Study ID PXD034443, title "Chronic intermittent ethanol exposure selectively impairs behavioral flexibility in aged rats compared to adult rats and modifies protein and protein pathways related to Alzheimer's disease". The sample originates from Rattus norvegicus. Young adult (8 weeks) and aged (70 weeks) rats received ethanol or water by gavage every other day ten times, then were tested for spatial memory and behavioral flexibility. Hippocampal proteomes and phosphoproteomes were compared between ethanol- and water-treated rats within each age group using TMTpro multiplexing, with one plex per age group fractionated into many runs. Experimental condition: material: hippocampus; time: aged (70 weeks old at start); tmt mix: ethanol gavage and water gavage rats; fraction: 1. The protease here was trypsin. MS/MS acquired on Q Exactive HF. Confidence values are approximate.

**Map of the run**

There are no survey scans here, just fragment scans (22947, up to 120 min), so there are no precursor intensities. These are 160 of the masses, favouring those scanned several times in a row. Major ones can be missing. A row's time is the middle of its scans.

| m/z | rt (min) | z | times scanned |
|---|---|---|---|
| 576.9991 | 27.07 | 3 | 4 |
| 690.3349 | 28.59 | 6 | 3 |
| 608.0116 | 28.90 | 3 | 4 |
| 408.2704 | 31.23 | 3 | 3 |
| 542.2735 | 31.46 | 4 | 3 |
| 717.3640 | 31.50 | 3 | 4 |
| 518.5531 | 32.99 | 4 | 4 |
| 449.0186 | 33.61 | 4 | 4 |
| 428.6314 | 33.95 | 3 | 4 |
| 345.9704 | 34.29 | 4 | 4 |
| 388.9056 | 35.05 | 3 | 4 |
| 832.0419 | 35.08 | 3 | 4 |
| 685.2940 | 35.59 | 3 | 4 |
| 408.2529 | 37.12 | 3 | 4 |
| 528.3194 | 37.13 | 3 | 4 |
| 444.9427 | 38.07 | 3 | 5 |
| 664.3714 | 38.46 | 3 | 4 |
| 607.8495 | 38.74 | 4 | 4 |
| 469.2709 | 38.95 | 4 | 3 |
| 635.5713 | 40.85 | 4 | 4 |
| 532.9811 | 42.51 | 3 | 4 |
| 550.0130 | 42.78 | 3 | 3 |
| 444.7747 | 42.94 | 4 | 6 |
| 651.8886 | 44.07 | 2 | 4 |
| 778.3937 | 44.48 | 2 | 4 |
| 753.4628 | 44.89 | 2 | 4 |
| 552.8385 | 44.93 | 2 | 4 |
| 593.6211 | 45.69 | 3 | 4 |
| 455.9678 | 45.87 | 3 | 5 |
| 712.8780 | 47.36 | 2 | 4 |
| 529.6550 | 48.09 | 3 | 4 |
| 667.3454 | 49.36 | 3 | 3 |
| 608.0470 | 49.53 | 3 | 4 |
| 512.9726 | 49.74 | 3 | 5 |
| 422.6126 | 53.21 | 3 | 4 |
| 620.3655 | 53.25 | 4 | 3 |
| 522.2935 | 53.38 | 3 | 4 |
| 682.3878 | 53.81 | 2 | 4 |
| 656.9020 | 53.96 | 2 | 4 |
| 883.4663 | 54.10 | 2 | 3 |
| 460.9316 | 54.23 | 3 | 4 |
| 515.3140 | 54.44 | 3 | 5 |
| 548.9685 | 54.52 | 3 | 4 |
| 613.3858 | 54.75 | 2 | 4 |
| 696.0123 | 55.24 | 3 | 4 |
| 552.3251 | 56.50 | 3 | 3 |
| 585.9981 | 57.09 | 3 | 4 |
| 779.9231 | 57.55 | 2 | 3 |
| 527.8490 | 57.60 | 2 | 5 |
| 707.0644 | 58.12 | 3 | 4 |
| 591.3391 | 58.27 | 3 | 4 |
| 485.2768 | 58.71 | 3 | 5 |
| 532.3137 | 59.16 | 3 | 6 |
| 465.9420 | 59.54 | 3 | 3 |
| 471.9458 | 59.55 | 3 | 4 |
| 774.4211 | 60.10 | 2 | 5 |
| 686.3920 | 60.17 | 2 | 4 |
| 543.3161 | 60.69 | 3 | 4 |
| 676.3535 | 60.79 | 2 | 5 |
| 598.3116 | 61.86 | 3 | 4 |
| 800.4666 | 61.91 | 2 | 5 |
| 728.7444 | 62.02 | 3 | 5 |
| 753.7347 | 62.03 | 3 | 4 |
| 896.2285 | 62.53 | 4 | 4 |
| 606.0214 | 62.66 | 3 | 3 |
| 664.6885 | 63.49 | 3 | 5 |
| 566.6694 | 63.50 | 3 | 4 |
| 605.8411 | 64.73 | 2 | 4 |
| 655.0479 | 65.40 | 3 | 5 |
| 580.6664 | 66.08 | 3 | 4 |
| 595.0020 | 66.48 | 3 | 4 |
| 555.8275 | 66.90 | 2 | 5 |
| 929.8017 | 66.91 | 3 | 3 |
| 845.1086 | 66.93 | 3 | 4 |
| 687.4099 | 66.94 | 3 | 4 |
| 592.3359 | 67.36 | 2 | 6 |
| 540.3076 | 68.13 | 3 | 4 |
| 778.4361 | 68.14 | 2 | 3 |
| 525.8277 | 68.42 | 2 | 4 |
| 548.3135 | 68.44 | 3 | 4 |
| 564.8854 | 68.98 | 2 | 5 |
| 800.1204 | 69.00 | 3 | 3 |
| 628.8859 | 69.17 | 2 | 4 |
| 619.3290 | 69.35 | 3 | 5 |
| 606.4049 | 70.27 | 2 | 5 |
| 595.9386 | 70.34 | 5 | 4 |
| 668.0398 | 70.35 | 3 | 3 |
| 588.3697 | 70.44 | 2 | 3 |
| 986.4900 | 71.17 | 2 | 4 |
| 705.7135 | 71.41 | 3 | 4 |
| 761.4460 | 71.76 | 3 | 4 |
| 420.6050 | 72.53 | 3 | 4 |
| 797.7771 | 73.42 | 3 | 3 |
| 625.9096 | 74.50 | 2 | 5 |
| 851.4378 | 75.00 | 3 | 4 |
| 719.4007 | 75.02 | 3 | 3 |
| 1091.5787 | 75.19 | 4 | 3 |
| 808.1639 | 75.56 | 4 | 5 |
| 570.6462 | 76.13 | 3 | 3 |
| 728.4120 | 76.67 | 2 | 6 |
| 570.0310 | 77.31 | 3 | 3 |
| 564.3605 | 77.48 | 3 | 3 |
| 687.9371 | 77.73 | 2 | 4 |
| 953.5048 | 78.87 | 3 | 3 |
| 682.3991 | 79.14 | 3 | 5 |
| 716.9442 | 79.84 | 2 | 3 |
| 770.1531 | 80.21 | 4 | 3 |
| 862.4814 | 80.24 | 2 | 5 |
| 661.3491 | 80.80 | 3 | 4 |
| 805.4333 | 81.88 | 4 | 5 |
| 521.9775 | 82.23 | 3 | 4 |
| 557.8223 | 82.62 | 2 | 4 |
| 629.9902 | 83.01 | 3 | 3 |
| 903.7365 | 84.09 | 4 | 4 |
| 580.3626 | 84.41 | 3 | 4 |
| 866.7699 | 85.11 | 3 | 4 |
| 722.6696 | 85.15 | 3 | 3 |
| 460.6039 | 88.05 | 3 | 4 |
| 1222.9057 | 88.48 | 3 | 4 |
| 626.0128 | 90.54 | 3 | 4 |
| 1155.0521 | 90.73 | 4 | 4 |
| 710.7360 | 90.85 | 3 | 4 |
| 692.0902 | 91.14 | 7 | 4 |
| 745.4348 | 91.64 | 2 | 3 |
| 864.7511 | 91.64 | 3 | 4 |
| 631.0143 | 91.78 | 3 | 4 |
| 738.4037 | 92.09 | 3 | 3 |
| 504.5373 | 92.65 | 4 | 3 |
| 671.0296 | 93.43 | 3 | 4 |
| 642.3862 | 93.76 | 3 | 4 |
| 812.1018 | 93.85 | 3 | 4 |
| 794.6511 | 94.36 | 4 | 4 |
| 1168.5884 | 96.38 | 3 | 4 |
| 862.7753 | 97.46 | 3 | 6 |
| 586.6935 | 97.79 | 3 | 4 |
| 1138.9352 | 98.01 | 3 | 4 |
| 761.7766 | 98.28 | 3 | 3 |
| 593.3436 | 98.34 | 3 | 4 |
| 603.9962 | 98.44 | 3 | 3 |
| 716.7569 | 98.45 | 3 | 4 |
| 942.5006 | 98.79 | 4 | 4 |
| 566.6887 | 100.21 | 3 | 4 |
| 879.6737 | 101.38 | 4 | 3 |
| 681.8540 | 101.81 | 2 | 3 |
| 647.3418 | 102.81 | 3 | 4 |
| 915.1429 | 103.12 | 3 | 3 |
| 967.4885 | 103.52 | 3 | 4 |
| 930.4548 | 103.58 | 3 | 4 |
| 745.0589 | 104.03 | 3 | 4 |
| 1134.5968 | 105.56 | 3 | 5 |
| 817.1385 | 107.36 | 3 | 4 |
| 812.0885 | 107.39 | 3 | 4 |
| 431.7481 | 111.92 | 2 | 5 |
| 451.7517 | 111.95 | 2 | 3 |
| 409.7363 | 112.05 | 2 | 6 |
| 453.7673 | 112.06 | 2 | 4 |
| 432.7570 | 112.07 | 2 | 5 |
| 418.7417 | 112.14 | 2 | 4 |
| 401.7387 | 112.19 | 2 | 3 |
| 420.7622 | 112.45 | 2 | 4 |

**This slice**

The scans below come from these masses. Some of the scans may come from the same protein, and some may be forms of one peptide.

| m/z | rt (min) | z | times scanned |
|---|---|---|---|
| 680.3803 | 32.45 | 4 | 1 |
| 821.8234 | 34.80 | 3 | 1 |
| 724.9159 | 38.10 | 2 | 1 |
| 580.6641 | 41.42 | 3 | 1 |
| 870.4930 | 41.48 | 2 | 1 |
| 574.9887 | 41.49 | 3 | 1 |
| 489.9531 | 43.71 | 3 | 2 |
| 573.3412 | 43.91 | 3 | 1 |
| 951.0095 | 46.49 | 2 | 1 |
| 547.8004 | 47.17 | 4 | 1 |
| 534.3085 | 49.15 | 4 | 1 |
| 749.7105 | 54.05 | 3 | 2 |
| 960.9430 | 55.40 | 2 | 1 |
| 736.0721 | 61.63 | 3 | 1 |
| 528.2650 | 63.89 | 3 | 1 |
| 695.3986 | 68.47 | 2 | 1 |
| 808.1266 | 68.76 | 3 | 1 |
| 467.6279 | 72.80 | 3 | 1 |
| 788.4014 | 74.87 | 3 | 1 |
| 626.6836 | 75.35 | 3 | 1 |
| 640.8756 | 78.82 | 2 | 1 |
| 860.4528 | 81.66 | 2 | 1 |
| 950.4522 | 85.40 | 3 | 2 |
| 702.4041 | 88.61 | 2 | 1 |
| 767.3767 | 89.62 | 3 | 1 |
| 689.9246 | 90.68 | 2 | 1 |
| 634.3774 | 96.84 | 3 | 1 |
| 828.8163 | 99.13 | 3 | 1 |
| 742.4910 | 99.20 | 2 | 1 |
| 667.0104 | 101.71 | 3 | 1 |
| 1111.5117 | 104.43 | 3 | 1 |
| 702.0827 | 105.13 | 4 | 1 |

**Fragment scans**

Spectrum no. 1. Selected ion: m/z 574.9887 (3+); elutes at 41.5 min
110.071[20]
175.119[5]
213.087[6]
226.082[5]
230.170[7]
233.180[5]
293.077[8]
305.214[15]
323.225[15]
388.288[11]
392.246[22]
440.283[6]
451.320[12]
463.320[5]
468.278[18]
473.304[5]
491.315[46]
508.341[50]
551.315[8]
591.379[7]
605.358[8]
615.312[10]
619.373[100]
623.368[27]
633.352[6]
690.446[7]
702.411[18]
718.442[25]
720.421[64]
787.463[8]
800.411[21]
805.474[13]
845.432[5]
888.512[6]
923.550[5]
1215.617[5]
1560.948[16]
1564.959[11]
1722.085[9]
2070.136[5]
Potential peptides:
* (+304.21)-SVQVSTN(-17.03)PDGK(+304.21)	leaning
Peak labels: b3 (619.37), y4 (720.42), y2 (508.34), b2 (491.32), y3 (623.37), b4 (718.44), b1 (392.25), y5-NH3 (800.41), y4-H2O (702.41), cleaved tag (305.21), b5 (805.47), y1 (451.32), b5-H2O (787.46), y3-H2O (605.36), a3 (591.38), a4 (690.45), b6-H2O (888.51), int(PD) (213.09), a2 (463.32), b2-H2O (473.30), b9 (1215.62)

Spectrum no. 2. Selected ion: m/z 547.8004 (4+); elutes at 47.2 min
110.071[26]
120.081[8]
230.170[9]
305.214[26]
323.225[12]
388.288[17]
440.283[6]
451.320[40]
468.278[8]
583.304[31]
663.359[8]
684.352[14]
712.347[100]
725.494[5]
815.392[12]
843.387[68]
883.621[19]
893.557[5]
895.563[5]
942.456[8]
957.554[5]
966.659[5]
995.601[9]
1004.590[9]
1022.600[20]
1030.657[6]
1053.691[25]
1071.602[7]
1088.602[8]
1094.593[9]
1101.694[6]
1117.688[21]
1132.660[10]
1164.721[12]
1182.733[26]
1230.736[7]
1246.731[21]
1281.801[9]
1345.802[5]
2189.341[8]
Potential peptides:
* (+304.21)-YDEMVESM(+15.99)K(+304.21)K(+304.21)	confident
Peak labels: b3 (712.35), b4 (843.39), y1 (451.32), b2 (583.30), cleaved tag (305.21), y5-CH4SO (1182.73), y4-CH4SO (1053.69), y4 (1117.69), y5 (1246.73), y2 (883.62), a3 (684.35), a4 (815.39), y6-CH4SO (1281.80), parent²⁺ (1094.59), b1 (468.28), b5 (942.46), a1 (440.28), y3 (1030.66), y6 (1345.80), y3-CH4SO (966.66)

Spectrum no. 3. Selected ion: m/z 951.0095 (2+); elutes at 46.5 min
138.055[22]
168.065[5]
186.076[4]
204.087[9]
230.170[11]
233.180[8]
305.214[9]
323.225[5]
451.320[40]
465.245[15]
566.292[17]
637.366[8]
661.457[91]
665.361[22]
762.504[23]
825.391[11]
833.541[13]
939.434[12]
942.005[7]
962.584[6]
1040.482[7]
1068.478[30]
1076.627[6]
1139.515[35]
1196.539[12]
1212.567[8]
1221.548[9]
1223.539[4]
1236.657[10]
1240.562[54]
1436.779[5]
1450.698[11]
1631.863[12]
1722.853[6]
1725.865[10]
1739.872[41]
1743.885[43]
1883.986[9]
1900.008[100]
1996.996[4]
Potential peptides:
* (+304.21)-C(+57.02)TVC(+57.02)NEATPIK(+304.21)	confident
Peak labels: y3 (661.46), b8 (1240.56), y1 (451.32), b7 (1139.52), b6 (1068.48), y4 (762.50), b3 (665.36), b2 (566.29), b1 (465.25), y5 (833.54), b5 (939.43), b4 (825.39), b10 (1450.70), y8 (1236.66), cleaved tag (305.21), a3 (637.37), a8 (1212.57), a6 (1040.48), parent-H2O²⁺ (942.01), y7 (1076.63), y6 (962.58), y10 (1436.78), b8-NH3 (1223.54)

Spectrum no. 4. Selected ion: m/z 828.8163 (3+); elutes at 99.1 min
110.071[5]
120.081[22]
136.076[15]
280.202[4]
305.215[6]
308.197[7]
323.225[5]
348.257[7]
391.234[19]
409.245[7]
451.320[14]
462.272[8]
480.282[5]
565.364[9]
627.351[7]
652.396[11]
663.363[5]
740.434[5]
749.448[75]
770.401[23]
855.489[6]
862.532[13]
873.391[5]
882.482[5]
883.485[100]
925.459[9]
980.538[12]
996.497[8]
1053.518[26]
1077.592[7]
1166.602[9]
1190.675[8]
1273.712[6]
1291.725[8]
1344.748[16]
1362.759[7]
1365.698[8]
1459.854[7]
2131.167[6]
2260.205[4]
Potential peptides:
* (+304.21)-YSSQLPPLTAFILPSGGK(+304.21)	confident
Peak labels: b5 (883.49), y5 (749.45), b4 (770.40), F immonium (120.08), b10-H2O (1344.75), Y immonium (136.08), y1 (451.32), y6 (862.53), b6 (980.54), y4 (652.40), y3 (565.36), b9 (1291.73), b8 (1190.68), b7 (1077.59), int(LPP) (308.20), int(PPLTAF) (627.35), b10 (1362.76), int(PPLT) (409.25), b9-H2O (1273.71), cleaved tag (305.22), a5 (855.49), int(PPLTA) (480.28)

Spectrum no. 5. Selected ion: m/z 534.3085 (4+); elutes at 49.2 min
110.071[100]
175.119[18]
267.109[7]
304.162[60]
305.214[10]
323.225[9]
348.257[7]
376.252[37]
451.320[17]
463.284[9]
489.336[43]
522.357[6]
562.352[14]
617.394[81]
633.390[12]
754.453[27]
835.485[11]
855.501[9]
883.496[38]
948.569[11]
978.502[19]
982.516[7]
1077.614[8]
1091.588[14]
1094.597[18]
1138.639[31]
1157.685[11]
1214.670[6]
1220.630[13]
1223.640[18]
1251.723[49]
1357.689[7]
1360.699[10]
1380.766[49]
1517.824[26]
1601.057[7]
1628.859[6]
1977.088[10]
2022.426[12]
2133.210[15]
Potential peptides:
* (+304.21)-AIQHEISSLK(+304.21)DER	confident
Peak labels: H immonium (110.07), b3 (617.39), y2 (304.16), y8 (1251.72), y9 (1380.77), b2 (489.34), b5 (883.50), b1 (376.25), y7 (1138.64), b4 (754.45), y10 (1517.82), y1 (175.12), cleaved tag (305.21), a5 (855.50), int(HE) (267.11), a1 (348.26), y11-NH3 (1628.86)

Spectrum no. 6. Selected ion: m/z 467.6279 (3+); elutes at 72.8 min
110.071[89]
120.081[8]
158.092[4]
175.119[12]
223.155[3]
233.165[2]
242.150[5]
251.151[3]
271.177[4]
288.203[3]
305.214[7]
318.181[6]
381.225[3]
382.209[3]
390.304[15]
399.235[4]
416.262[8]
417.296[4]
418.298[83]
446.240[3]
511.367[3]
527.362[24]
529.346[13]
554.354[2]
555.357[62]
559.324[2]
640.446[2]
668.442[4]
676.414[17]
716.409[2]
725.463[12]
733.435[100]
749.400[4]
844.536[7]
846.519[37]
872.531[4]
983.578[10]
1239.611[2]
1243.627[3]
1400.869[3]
Potential peptides:
* (+304.21)-LHLGFIQIR	confident
Peak labels: y6 (733.44), H immonium (110.07), b1 (418.30), b2 (555.36), y7 (846.52), a2 (527.36), y5 (676.41), a1 (390.30), y4 (529.35), y1 (175.12), b4 (725.46), y8 (983.58), y3 (416.26), F immonium (120.08), cleaved tag (305.21), a5 (844.54), int(LGF) (318.18), int(IQ) (242.15), y3-NH3 (399.24), b5 (872.53), b3 (668.44), y2-NH3 (271.18), y1-NH3 (158.09), int(HL-CO) (223.16), int(HL) (251.15), int(GFIQ) (446.24), y2 (288.20), parent (1400.87), y6-NH3 (716.41), a3 (640.45)

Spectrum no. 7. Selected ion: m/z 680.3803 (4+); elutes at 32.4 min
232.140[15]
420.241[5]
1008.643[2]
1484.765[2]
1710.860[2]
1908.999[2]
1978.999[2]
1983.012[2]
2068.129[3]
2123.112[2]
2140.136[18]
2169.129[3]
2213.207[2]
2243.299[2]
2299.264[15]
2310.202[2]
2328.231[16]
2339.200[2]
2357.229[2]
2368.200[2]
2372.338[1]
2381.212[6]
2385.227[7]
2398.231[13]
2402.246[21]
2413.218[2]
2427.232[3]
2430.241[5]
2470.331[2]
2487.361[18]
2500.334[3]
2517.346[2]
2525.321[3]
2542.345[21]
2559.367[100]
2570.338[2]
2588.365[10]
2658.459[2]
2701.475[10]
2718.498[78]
Potential peptides:
* (+304.21)-DK(+304.21)RPEGYNLK(+304.21)EEDGR	leaning
* (+304.21)-DK(+304.21)RPEGYNLK(+304.21)DEEGR	doubtful
Another sequence also explains some of the peaks.
Peak labels for the first candidate: parent (2718.50), b13 (2487.36), y14 (2299.26), y2 (232.14), b1 (420.24), y12 (1710.86), b11 (2243.30), b13-NH3 (2470.33), b3 (1008.64), y10 (1484.77), b12 (2372.34)

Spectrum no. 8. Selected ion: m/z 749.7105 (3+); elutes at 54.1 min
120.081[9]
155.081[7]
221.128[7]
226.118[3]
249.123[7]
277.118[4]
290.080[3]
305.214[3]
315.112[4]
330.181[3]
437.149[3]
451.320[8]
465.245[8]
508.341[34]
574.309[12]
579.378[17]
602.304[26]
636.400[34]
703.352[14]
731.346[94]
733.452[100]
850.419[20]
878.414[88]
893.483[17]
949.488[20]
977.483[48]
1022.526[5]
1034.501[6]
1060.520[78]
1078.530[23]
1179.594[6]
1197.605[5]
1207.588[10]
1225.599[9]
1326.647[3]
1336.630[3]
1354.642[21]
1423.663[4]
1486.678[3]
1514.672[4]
Potential peptides:
* (+304.21)-C(+57.02)HEFVTFEC(+57.02)PGAGK(+304.21)	confident
Peak labels: y5 (733.45), b3 (731.35), b4 (878.41), b6-H2O (1060.52), b5 (977.48), y4 (636.40), y2 (508.34), b2 (602.30), b6 (1078.53), b8 (1354.64), a4 (850.42), a5 (949.49), y3 (579.38), y6 (893.48), a3 (703.35), a2 (574.31), b7-H2O (1207.59), b7 (1225.60), F immonium (120.08), y1 (451.32), b1 (465.25), int(TF-CO) (221.13), int(PG) (155.08), int(TF) (249.12), y7 (1022.53), a7 (1197.61), int(C(+57.02)PG) (315.11), int(EF) (277.12), b9 (1514.67), b8-H2O (1336.63), a8 (1326.65), int(EC(+57.02)) (290.08), cleaved tag (305.21), a9 (1486.68), int(PGA) (226.12), int(FEC(+57.02)) (437.15)

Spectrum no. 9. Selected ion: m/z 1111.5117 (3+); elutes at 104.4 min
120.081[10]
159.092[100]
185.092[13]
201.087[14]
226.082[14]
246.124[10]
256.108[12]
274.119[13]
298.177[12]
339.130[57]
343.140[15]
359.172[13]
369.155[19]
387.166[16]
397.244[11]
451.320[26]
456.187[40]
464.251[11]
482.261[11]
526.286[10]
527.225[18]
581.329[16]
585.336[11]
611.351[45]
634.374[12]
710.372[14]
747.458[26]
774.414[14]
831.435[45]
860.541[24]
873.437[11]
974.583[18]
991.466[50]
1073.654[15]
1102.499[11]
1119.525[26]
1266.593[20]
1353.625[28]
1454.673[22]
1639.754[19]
Potential peptides:
* (+42.01)-ASWSAPSPSLVEYFEGQTSFQC(+57.02)GYC(+57.02)K(+304.21)	fairly confident
Peak labels: W immonium (159.09), y5 (991.47), y4 (831.44), y2 (611.35), b4-H2O (456.19), y8 (1353.63), y6 (1119.53), y1 (451.32), y9 (1454.67), y7 (1266.59), y11 (1639.75), b3-H2O (369.16), b5-H2O (527.23), b3 (387.17), int(PSPSLV) (581.33), y3 (774.41), b2 (201.09), int(SW) (274.12), a3 (359.17), int(PS) (185.09), int(PSL) (298.18), int(SW-H2O) (256.11), y6-NH3 (1102.50), int(PSPSL) (482.26), int(PSLV) (397.24), int(SW-CO) (246.12), int(PSLVE) (526.29), F immonium (120.08)

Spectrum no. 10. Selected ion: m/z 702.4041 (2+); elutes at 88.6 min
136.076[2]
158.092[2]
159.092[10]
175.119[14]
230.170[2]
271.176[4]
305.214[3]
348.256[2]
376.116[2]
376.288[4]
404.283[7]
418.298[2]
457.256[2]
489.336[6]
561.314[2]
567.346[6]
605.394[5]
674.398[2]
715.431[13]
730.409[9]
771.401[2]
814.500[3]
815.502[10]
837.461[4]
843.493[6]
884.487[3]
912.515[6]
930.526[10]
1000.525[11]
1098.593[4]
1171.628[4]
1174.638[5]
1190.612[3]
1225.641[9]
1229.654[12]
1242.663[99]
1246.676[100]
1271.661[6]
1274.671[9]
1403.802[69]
Potential peptides:
* (+304.21)-VYYLSWLR	confident
Peak labels: parent (1403.80), y1 (175.12), y7 (1000.53), W immonium (159.09), b5 (930.53), a4 (815.50), b3 (730.41), b1 (404.28), b4 (843.49), b5-H2O (912.52), b2 (567.35), y2-NH3 (271.18), b6-H2O (1098.59), a1 (376.29), y6 (837.46), cleaved tag (305.21), y4 (561.31), Y immonium (136.08), y1-NH3 (158.09), y3-NH3 (457.26), y5 (674.40)

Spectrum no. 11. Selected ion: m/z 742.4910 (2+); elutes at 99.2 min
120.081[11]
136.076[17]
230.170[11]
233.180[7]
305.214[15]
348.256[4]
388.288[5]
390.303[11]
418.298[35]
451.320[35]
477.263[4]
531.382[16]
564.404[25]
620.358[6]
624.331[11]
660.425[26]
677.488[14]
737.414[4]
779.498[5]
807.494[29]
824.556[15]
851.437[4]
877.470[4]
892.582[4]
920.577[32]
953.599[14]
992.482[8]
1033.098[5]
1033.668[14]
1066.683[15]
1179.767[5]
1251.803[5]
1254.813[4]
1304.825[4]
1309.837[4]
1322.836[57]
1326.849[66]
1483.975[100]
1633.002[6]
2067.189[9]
Potential peptides:
* (+304.21)-LIEFLLK(+304.21)	confident
Peak labels: parent (1483.98), y1 (451.32), b1 (418.30), b5 (920.58), b4 (807.49), b3 (660.43), y2 (564.40), b2 (531.38), cleaved tag (305.21), y4 (824.56), y6 (1066.68), y3 (677.49), b6 (1033.67), y5 (953.60), F immonium (120.08), a1 (390.30), a4 (779.50), a5 (892.58)

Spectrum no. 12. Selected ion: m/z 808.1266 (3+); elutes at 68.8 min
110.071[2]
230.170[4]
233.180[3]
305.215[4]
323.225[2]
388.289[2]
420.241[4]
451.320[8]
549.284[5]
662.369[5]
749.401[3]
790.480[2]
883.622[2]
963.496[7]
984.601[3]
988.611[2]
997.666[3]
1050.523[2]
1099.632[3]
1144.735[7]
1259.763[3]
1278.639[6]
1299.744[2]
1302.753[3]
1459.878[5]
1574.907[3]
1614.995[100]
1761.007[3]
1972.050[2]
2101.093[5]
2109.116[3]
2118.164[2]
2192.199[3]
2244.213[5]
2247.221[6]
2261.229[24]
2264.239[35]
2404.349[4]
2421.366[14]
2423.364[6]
Potential peptides:
* (+304.21)-DEISVDSLDFNK(+304.21)K(+304.21)	confident
Peak labels: y1 (451.32), y4 (1144.74), b6 (963.50), b9 (1278.64), y7 (1459.88), b2 (549.28), b3 (662.37), b1 (420.24), cleaved tag (305.22), b4 (749.40), y5 (1259.76), y8 (1574.91), y10 (1761.01), y3 (997.67), b12 (1972.05), y2 (883.62), b7 (1050.52)

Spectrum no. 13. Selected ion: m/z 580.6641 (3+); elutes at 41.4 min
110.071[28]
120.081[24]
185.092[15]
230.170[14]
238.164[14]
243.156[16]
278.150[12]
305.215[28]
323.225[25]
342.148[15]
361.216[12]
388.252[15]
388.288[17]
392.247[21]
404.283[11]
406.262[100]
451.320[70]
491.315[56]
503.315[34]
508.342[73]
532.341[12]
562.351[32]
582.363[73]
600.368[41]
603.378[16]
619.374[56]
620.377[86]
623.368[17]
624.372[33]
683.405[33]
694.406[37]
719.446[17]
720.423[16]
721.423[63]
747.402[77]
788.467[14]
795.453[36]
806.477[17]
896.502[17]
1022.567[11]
Potential peptides:
* (+304.21)-SVQVSTNPDGK(+304.21)	confident
Peak labels: y2 (508.34), y1 (451.32), b3 (619.37), b2 (491.32), cleaved tag (305.22), b1 (392.25), y3 (623.37), y4 (720.42)

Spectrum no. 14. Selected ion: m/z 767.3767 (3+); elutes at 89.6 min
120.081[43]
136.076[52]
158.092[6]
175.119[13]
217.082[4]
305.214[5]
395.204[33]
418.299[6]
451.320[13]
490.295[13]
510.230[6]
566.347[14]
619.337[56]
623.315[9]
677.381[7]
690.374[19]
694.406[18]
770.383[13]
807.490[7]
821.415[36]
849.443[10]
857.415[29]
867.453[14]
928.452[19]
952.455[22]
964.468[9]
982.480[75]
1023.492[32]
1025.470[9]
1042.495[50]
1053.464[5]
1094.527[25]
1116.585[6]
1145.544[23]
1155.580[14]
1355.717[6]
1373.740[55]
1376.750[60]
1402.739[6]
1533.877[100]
Potential peptides:
* (+304.21)-GQEFTDYINASFIDGYR	confident
Peak labels: b6 (982.48), b3 (619.34), Y immonium (136.08), y9 (1042.50), F immonium (120.08), y3 (395.20), y7 (857.42), b7 (1145.54), y8 (928.45), y10 (1155.58), b5 (867.45), y6 (770.38), y1 (175.12), b2 (490.30), b5-H2O (849.44), b6-H2O (964.47), y5 (623.32), y9-NH3 (1025.47), y4 (510.23), y1-NH3 (158.09), cleaved tag (305.21), int(TD) (217.08)

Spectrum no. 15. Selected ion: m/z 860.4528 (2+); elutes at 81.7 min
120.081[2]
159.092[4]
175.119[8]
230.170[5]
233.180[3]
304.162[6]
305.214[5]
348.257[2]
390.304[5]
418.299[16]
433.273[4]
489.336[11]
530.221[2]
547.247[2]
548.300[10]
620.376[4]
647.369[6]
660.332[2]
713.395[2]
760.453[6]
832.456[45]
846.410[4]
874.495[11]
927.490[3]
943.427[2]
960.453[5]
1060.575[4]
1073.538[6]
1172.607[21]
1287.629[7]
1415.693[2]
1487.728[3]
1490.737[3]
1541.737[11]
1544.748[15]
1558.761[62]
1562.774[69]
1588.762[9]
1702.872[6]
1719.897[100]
Potential peptides:
* (+304.21)-QDVLNWLNEER	confident
Peak labels: parent (1719.90), y9 (1172.61), b5 (874.50), b2 (548.30), y1 (175.12), y10 (1287.63), y2 (304.16), y8 (1073.54), b3 (647.37), b4 (760.45), cleaved tag (305.21), y7 (960.45), W immonium (159.09), b6 (1060.58), y6 (846.41), b1 (433.27), y7-NH3 (943.43), y5 (660.33), y4-NH3 (530.22), y4 (547.25)

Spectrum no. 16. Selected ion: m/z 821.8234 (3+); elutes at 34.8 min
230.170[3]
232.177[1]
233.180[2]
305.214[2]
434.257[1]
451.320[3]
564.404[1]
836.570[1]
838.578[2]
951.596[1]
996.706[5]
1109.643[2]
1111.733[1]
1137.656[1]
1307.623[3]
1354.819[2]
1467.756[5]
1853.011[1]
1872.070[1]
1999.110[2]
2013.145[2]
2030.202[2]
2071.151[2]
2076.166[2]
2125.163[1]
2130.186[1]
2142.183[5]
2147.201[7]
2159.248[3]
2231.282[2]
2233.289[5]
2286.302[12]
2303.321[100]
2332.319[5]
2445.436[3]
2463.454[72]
Potential peptides:
* (+304.21)-EENK(+304.21)GGEDK(+304.21)LK(+304.21)	fairly confident
Peak labels: parent (2463.45), y3 (996.71), b8 (1467.76), y1 (451.32), b10 (2013.15), y7 (1354.82), b4 (1109.64), cleaved tag (305.21), y10 (2030.20), b1 (434.26), y4 (1111.73), y2 (564.40)

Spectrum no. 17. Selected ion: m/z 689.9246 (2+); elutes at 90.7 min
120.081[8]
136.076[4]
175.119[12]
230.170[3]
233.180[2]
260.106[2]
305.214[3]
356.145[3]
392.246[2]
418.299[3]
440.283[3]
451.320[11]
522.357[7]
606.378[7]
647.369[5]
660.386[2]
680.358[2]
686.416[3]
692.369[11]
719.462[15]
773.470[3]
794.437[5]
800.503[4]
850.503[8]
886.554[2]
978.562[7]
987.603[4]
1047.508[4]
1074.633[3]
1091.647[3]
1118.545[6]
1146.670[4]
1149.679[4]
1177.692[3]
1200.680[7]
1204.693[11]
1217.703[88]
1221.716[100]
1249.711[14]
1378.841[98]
Potential peptides:
* (+304.21)-STLIMQLLR	fairly confident
Peak labels: parent (1378.84), b4 (719.46), y1 (175.12), b5 (850.50), b3 (606.38), b6 (978.56), y8 (987.60), cleaved tag (305.21), b7 (1091.65), y6 (773.47), y7 (886.55), y5 (660.39), b1 (392.25)

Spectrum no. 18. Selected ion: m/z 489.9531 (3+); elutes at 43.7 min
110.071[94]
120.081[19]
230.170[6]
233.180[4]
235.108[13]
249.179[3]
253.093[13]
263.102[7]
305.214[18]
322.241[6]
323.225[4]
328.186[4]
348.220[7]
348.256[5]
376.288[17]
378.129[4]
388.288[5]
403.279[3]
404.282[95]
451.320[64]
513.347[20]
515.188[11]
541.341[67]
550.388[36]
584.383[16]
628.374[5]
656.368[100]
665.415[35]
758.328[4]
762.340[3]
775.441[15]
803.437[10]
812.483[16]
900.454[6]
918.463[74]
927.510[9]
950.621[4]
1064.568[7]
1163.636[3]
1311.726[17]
Potential peptides:
* (+304.21)-VHDFDVK(+304.21)	confident
Peak labels: b3 (656.37), b1 (404.28), H immonium (110.07), b5 (918.46), b2 (541.34), y1 (451.32), y2 (550.39), y3 (665.42), a2 (513.35), F immonium (120.08), cleaved tag (305.21), a1 (376.29), y4 (812.48), a4 (775.44), int(DF-CO) (235.11), int(HD) (253.09), int(HDFD) (515.19), b4 (803.44), y5 (927.51), y6 (1064.57), int(DF) (263.10), b5-H2O (900.45), a3 (628.37), int(DFD) (378.13)

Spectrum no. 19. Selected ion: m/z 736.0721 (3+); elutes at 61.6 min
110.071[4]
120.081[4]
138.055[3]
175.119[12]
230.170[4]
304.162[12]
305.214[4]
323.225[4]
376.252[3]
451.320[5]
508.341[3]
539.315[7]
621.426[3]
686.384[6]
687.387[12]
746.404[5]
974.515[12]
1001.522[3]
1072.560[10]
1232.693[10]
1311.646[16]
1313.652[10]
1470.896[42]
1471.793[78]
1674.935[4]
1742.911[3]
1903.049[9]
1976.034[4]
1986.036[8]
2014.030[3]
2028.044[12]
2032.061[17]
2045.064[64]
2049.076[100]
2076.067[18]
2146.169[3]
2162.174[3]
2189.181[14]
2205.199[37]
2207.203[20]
Potential peptides:
* (+304.21)-K(+304.21)VAGMDVELTVEER plus a sodium ion in place of a proton (+21.982 Da), site not determined	tentative
Peak labels: y1 (175.12), y2 (304.16), y8 (974.52), b6 (1232.69), b12 (1903.05), y6 (746.40), cleaved tag (305.21), b10 (1674.94)

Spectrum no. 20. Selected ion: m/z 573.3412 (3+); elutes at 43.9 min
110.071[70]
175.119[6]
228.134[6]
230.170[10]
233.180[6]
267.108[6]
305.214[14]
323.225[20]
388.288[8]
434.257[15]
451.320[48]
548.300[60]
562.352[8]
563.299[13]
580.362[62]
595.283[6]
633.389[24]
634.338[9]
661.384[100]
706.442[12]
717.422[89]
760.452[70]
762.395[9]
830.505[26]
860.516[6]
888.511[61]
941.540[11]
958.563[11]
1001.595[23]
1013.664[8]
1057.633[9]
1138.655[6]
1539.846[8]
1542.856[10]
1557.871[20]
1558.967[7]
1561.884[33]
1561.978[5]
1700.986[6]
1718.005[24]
Potential peptides:
* (+304.21)-ENIVQLHEK(+304.21)	confident
Peak labels: b3 (661.38), y3 (717.42), b4 (760.45), H immonium (110.07), y2 (580.36), b5 (888.51), b2 (548.30), y1 (451.32), y4 (830.51), a3 (633.39), parent (1718.01), b6 (1001.60), b1 (434.26), cleaved tag (305.21), y5-NH3 (941.54), y5 (958.56), y6 (1057.63), y2-H2O (562.35), int(NI) (228.13), a5 (860.52), int(HE) (267.11), b7 (1138.66)

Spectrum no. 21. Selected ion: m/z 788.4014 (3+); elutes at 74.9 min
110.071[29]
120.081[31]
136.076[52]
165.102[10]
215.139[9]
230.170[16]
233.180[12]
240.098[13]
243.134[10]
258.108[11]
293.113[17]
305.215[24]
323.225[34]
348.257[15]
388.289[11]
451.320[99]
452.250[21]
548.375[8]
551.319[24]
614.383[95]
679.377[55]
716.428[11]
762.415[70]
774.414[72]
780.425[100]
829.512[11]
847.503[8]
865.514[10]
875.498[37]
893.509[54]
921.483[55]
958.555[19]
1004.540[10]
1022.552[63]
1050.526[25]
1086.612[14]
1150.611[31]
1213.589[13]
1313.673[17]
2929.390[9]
Potential peptides:
* (+304.21)-M(+15.99)VQTLEQYEFC(+57.02)YK(+304.21)	confident
Peak labels: b4 (780.43), y1 (451.32), y2 (614.38), y3 (774.41), b4-H2O (762.42), b6 (1022.55), y4 (921.48), b3 (679.38), b5 (893.51), Y immonium (136.08), b5-H2O (875.50), F immonium (120.08), b7 (1150.61), y5 (1050.53), b2 (551.32), cleaved tag (305.22), b1 (452.25), b6-CH4SO (958.56), int(YE) (293.11), b8 (1313.67), b7-CH4SO (1086.61), y6 (1213.59), int(EQ-H2O) (240.10), b4-CH4SO (716.43), b5-CH4SO (829.51), int(EQ) (258.11), int(LE) (243.13), a5 (865.51), b6-H2O (1004.54), int(TL) (215.14)

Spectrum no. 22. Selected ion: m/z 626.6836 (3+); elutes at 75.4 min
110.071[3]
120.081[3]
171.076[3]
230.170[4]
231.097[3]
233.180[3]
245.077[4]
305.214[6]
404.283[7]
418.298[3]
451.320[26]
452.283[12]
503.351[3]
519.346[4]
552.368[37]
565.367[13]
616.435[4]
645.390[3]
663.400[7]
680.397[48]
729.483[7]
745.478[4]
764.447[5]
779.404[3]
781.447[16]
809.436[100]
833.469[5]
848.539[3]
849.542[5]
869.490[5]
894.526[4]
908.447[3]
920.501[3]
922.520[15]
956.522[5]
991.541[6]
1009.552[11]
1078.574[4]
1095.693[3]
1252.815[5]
Potential peptides:
* (+304.21)-FLDEISSTETK(+304.21)	confident
Peak labels: b4 (809.44), b3 (680.40), y2 (552.37), y1 (451.32), b5 (922.52), b2 (565.37), b1 (452.28), b6 (1009.55), y3-H2O (663.40), cleaved tag (305.21), b6-H2O (991.54), y4-H2O (764.45), y6 (956.52), y5 (869.49), int(DE) (245.08), b7-H2O (1078.57), a5 (894.53), F immonium (120.08), int(TE) (231.10)

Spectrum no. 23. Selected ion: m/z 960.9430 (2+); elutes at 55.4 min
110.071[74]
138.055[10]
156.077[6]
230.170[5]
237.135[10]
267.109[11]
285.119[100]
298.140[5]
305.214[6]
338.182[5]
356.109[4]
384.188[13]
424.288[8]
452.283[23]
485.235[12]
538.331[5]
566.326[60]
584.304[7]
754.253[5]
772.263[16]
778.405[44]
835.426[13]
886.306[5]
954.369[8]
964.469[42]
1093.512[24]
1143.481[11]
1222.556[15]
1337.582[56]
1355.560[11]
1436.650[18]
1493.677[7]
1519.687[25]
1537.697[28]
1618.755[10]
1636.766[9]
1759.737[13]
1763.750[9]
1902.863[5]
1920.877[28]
Potential peptides:
* (+304.21)-FNPDGEEEDVTVHE	confident
Peak labels: y2 (285.12), H immonium (110.07), b2 (566.33), b9 (1337.58), b4 (778.41), b6 (964.47), parent (1920.88), b11 (1537.70), b11-H2O (1519.69), b7 (1093.51), b1 (452.28), b10 (1436.65), b8 (1222.56), b5 (835.43), y3 (384.19), y4 (485.24), y2-H2O (267.11), y10 (1143.48), y12 (1355.56), int(VH) (237.14), b12-H2O (1618.76), b12 (1636.77), a1 (424.29), y5 (584.30), cleaved tag (305.21), a2 (538.33), int(TVH) (338.18)

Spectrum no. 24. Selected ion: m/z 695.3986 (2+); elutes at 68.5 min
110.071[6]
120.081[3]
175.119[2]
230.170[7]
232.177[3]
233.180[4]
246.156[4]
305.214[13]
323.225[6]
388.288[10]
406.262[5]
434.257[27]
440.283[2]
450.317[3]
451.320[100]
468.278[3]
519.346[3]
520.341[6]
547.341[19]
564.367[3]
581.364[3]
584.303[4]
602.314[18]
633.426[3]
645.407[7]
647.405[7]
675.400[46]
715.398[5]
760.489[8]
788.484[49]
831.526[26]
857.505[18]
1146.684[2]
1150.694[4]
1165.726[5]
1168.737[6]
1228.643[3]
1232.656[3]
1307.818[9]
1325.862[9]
Potential peptides:
* (+304.21)-EAVAIC(+47.98)K(+304.21)	fairly confident
Peak labels: y1 (451.32), b5 (788.48), b4 (675.40), b1 (434.26), y2 (602.31), cleaved tag (305.21), a5 (760.49), a4 (647.41), a1 (406.26), y3 (715.40), y2-H2O (584.30)

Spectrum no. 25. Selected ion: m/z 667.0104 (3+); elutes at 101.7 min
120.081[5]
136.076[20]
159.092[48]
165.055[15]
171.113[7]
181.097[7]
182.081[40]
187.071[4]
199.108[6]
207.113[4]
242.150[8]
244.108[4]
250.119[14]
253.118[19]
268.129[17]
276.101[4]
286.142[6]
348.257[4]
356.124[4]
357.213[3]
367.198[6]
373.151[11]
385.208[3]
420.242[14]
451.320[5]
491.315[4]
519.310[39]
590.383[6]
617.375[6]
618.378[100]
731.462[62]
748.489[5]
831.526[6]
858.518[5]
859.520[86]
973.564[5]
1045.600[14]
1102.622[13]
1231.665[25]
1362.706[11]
Potential peptides:
* (+304.21)-DVVLQWGEMPTSVAY	confident
Peak labels: b3 (618.38), b5 (859.52), b4 (731.46), W immonium (159.09), y1 (182.08), b2 (519.31), b8 (1231.67), Y immonium (136.08), y2 (253.12), int(PTS-H2O) (268.13), b1 (420.24), b6 (1045.60), b7 (1102.62), b9 (1362.71), int(WGE) (373.15), int(LQ) (242.15), int(VA) (171.11), int(PT-H2O) (181.10), a3 (590.38), int(PT) (199.11), a5 (831.53), int(PTS) (286.14), int(GE) (187.07), int(WG) (244.11), a2 (491.32), int(PTSV) (385.21)

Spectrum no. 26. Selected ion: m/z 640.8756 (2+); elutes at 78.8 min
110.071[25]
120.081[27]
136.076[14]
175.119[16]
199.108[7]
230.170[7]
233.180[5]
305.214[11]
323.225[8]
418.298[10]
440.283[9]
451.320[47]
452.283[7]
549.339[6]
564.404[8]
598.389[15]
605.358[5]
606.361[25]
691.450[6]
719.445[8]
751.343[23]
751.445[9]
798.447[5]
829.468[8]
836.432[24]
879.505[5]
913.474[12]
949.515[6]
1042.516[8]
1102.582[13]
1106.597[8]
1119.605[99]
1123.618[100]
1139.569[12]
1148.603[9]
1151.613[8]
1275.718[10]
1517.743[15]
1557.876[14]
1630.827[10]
Potential peptides:
* (+304.21)-FWLQNLR	fairly confident
Peak labels: F immonium (120.08), y1 (175.12), cleaved tag (305.21), b3 (751.45), y6 (829.47), b1 (452.28), b4 (879.51)

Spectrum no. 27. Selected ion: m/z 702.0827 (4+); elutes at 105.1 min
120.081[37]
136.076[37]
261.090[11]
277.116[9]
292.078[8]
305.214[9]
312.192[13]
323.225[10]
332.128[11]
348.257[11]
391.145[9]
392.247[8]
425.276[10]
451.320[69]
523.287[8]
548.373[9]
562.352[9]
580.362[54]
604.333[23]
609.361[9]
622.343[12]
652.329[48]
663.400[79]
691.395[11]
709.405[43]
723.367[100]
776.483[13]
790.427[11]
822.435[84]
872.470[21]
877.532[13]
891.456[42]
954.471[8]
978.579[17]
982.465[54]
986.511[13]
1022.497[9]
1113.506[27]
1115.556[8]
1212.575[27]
Potential peptides:
* (+304.21)-SMEAVC(+57.02)MVMEAFENYEEK(+304.21)	confident
Peak labels: b4 (723.37), b5 (822.44), y1 (451.32), y2 (580.36), b6 (982.47), b3 (652.33), y3 (709.41), F immonium (120.08), Y immonium (136.08), b7 (1113.51), b8 (1212.58), y4 (872.47), y5 (986.51), int(ME) (261.09), int(MEA) (332.13), y3-H2O (691.40), int(VC(+57.02)M) (391.15), cleaved tag (305.21), int(FE) (277.12), y2-H2O (562.35), b1 (392.25), y6 (1115.56), b2 (523.29), a6 (954.47), int(C(+57.02)M) (292.08)

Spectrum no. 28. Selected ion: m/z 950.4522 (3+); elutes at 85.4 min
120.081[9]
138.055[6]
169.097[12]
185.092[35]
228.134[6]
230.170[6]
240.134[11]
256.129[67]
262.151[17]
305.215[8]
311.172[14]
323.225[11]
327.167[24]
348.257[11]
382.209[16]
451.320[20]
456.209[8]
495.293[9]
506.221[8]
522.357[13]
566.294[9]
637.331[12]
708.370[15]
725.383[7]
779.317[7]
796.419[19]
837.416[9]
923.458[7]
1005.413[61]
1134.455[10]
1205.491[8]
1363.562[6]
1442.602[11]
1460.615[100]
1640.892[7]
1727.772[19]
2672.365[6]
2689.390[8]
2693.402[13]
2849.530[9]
Potential peptides:
* (+42.01)-AAAAPAAAALTEAPAVPGTAEPETGDEDSR	confident
Peak labels: y14 (1460.62), b3 (256.13), y9 (1005.41), b2 (185.09), b4 (327.17), y17 (1727.77), y2 (262.15), int(PAAAA) (382.21), b9 (708.37), int(AAAP) (311.17), int(AP) (169.10), b8 (637.33), int(AAP) (240.13), y14-H2O (1442.60), y10 (1134.46), int(PAAAAL) (495.29), b7 (566.29), y4 (506.22), int(PGTAE) (456.21), y11 (1205.49), y7 (779.32), a3 (228.13), y13 (1363.56)

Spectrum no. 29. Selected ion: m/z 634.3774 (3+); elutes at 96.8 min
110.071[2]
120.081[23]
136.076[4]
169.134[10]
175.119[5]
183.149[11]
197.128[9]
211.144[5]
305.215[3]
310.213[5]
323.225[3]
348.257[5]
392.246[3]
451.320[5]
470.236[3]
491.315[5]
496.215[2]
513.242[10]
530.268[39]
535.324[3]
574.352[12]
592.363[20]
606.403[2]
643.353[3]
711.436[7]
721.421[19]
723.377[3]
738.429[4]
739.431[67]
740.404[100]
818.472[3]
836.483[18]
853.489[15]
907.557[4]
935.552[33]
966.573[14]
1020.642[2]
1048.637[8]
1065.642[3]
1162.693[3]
Potential peptides:
* (+304.21)-SVTFPVLLPIPGSNR	confident
Peak labels: y7 (740.40), b4 (739.43), y5 (530.27), b6 (935.55), F immonium (120.08), b3 (592.36), b4-H2O (721.42), b5 (836.48), y8 (853.49), y9 (966.57), b3-H2O (574.35), int(LP-CO) (183.15), int(PV-CO) (169.13), y5-NH3 (513.24), int(PV) (197.13), b7 (1048.64), a4 (711.44), int(LP) (211.14), int(PVL) (310.21), b2 (491.32), y1 (175.12), a6 (907.56), b1 (392.25), y11 (1162.69), y7-NH3 (723.38), y6 (643.35), b5-H2O (818.47), cleaved tag (305.22), y10 (1065.64), a7 (1020.64)

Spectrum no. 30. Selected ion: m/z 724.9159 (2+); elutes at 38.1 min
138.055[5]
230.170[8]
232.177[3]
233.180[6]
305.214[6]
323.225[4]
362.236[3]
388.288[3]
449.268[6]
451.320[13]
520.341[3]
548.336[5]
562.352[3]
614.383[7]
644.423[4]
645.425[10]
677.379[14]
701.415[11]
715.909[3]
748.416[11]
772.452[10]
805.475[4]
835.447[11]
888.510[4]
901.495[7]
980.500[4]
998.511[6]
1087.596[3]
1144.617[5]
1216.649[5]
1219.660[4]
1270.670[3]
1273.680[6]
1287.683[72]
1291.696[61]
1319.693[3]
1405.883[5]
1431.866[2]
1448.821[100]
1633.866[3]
Potential peptides:
* (+304.21)-DGSLASYK(+304.21)	fairly confident
Peak labels: parent (1448.82), b4 (677.38), y1 (451.32), b5 (748.42), b6 (835.45), y3 (701.42), y4 (772.45), y2 (614.38), cleaved tag (305.21), b7 (998.51), a2 (449.27), b7-H2O (980.50), parent-H2O²⁺ (715.91)

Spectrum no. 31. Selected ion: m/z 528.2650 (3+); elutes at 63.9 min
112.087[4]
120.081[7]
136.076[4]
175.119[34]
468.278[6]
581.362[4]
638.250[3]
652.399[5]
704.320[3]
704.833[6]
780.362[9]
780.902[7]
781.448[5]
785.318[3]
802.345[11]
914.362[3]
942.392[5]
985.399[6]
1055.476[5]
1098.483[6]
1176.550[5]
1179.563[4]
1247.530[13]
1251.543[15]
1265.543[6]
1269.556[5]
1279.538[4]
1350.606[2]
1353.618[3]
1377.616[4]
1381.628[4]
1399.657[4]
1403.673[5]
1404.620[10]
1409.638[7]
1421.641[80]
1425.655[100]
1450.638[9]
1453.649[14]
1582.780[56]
Potential peptides:
* (+304.21)-YLAEFATGNDR plus a sodium ion in place of a proton (+21.982 Da), site not determined	fairly confident
Peak labels: parent (1582.78), y1 (175.12), y7 (780.36), F immonium (120.08), b1 (468.28), y10-NH3 (1098.48), y9-NH3 (985.40), b3 (652.40), b2 (581.36), R-NH3 immonium (112.09), Y immonium (136.08), y8-NH3 (914.36)

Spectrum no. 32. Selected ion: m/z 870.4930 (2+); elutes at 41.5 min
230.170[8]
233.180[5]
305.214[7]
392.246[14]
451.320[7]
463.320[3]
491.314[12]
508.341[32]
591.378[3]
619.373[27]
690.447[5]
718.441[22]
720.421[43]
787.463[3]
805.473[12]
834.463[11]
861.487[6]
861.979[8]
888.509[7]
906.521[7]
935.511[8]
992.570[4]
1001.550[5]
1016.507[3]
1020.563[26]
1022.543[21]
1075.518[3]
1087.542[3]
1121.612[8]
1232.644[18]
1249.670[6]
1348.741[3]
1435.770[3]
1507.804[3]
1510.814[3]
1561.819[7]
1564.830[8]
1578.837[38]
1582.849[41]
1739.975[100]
The same neutral mass as scan 13, at another charge and at about the same time. Shared peaks include that scan's b1, b2, b3, y1, y2 and y4.
Potential peptides:
* (+304.21)-SVQVSTNPDGK(+304.21)	confident
Peak labels: parent (1739.98), y4 (720.42), y2 (508.34), b3 (619.37), b7 (1020.56), b4 (718.44), y7 (1022.54), b9 (1232.64), b1 (392.25), b2 (491.31), b5 (805.47), y5 (834.46), y8 (1121.61), y6 (935.51), parent-NH3²⁺ (861.98), b6 (906.52), cleaved tag (305.21), b6-H2O (888.51), y1 (451.32), parent-H2O²⁺ (861.49), y9 (1249.67), a4 (690.45), a7 (992.57), a2 (463.32), y10 (1348.74), a3 (591.38), b5-H2O (787.46)

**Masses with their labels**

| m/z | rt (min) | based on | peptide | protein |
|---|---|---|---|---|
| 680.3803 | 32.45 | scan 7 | (+304.21)-DK(+304.21)RPEGYNLK(+304.21)EEDGR (uncertain) | Ppp2r2a, if the peptide is right |
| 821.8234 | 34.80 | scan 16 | (+304.21)-EENK(+304.21)GGEDK(+304.21)LK(+304.21) | Ywhae |
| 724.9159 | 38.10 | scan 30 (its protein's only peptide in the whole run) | (+304.21)-DGSLASYK(+304.21) | Dnah2 (rests on one peptide) |
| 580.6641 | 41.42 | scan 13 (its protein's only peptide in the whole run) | (+304.21)-SVQVSTNPDGK(+304.21) | Elp1 (rests on one peptide) |
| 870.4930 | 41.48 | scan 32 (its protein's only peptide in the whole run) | (+304.21)-SVQVSTNPDGK(+304.21) | Elp1 (rests on one peptide) |
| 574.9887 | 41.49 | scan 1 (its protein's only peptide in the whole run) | (+304.21)-SVQVSTN(-17.03)PDGK(+304.21) (uncertain) | Elp1, if the peptide is right (rests on one peptide) |
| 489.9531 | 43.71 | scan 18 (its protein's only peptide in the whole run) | (+304.21)-VHDFDVK(+304.21) | Rtf1 (rests on one peptide) |
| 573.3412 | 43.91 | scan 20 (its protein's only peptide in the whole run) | (+304.21)-ENIVQLHEK(+304.21) | Gbp7 (rests on one peptide) |
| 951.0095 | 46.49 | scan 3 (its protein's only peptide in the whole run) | (+304.21)-C(+57.02)TVC(+57.02)NEATPIK(+304.21) | Pip4p2 (rests on one peptide) |
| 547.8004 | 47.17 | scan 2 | (+304.21)-YDEMVESM(+15.99)K(+304.21)K(+304.21) | Ywhae |
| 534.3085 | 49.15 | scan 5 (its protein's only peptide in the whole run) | (+304.21)-AIQHEISSLK(+304.21)DER | Plec (rests on one peptide) |
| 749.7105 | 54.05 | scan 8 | (+304.21)-C(+57.02)HEFVTFEC(+57.02)PGAGK(+304.21) | Prkcg |
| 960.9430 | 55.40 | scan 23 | (+304.21)-FNPDGEEEDVTVHE | Cep170 |
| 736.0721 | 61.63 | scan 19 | (+304.21)-K(+304.21)VAGMDVELTVEER, carrying a sodium ion in place of a proton (+21.982 Da) at an undetermined site (only a guess) | Ywhae, if the peptide is right |
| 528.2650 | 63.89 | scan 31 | (+304.21)-YLAEFATGNDR plus a sodium ion in place of a proton (+21.982 Da), site not determined | Ywhae |
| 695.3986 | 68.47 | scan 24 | (+304.21)-EAVAIC(+47.98)K(+304.21) | Prkcg (or a close relative) |
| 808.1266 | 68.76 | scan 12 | (+304.21)-DEISVDSLDFNK(+304.21)K(+304.21) | Ppp2r2a (or a close relative) |
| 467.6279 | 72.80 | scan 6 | (+304.21)-LHLGFIQIR | Luc7l1 |
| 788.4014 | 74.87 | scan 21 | (+304.21)-M(+15.99)VQTLEQYEFC(+57.02)YK(+304.21) | Ptpre |
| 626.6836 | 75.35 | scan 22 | (+304.21)-FLDEISSTETK(+304.21) | Rasa2 |
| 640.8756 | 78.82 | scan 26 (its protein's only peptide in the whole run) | (+304.21)-FWLQNLR | Ano8 (rests on one peptide) |
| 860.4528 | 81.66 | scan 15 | (+304.21)-QDVLNWLNEER | Ppp6r3 |
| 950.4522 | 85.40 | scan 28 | (+42.01)-AAAAPAAAALTEAPAVPGTAEPETGDEDSR | Rasa2 |
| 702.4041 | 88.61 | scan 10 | (+304.21)-VYYLSWLR | Mink1 |
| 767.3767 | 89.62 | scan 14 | (+304.21)-GQEFTDYINASFIDGYR | Ptpre |
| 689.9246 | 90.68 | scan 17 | (+304.21)-STLIMQLLR | Ywhae (or a close relative) |
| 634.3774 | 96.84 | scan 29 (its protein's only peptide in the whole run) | (+304.21)-SVTFPVLLPIPGSNR | Trak2 (rests on one peptide) |
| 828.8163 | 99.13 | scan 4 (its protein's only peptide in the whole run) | (+304.21)-YSSQLPPLTAFILPSGGK(+304.21) | Mmab (rests on one peptide) |
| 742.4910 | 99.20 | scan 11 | (+304.21)-LIEFLLK(+304.21) | Ppp6r3 |
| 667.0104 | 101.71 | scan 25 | (+304.21)-DVVLQWGEMPTSVAY | Mink1 |
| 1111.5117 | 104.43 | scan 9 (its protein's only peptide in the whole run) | (+42.01)-ASWSAPSPSLVEYFEGQTSFQC(+57.02)GYC(+57.02)K(+304.21) | Ate1 (rests on one peptide) |
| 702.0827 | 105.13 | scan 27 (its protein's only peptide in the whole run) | (+304.21)-SMEAVC(+57.02)MVMEAFENYEEK(+304.21) | Vwa8 (rests on one peptide) |

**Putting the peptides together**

- Scans 2, 16, 17 and 31: 4 peptides of 14-3-3 protein epsilon (Ywhae, P62260). These scans cover residues 20-29, 70-80, 131-141 and 217-225 of its 255 residues. 1 of the peptides could also come from a close relative. Scan 19 may belong here too.
- Scans 8 and 24: 2 peptides of Protein kinase C gamma type (Prkcg, P63319). These scans cover residues 77-90 and 581-587 of its 697 residues. 1 of the peptides could also come from a close relative.
- Scans 10 and 25: 2 peptides of Misshapen-like kinase 1 (Mink1, F1LP90). These scans cover residues 1088-1095 and 1250-1264 of its 1336 residues.
- Scans 11 and 15: 2 peptides of Protein phosphatase 6, regulatory subunit 3 (Ppp6r3, A0ABK0LZ23). These scans cover residues 44-50 and 180-190 of its 879 residues.
- Scans 14 and 21: 2 peptides of Receptor-type tyrosine-protein phosphatase epsilon (Ptpre, B2GV87). These scans cover residues 474-490 and 671-683 of its 699 residues.
- Scans 22 and 28: 2 peptides of Ras GTPase-activating protein 2 (Rasa2, Q63713). These scans cover residues 2-31 and 584-594 of its 847 residues.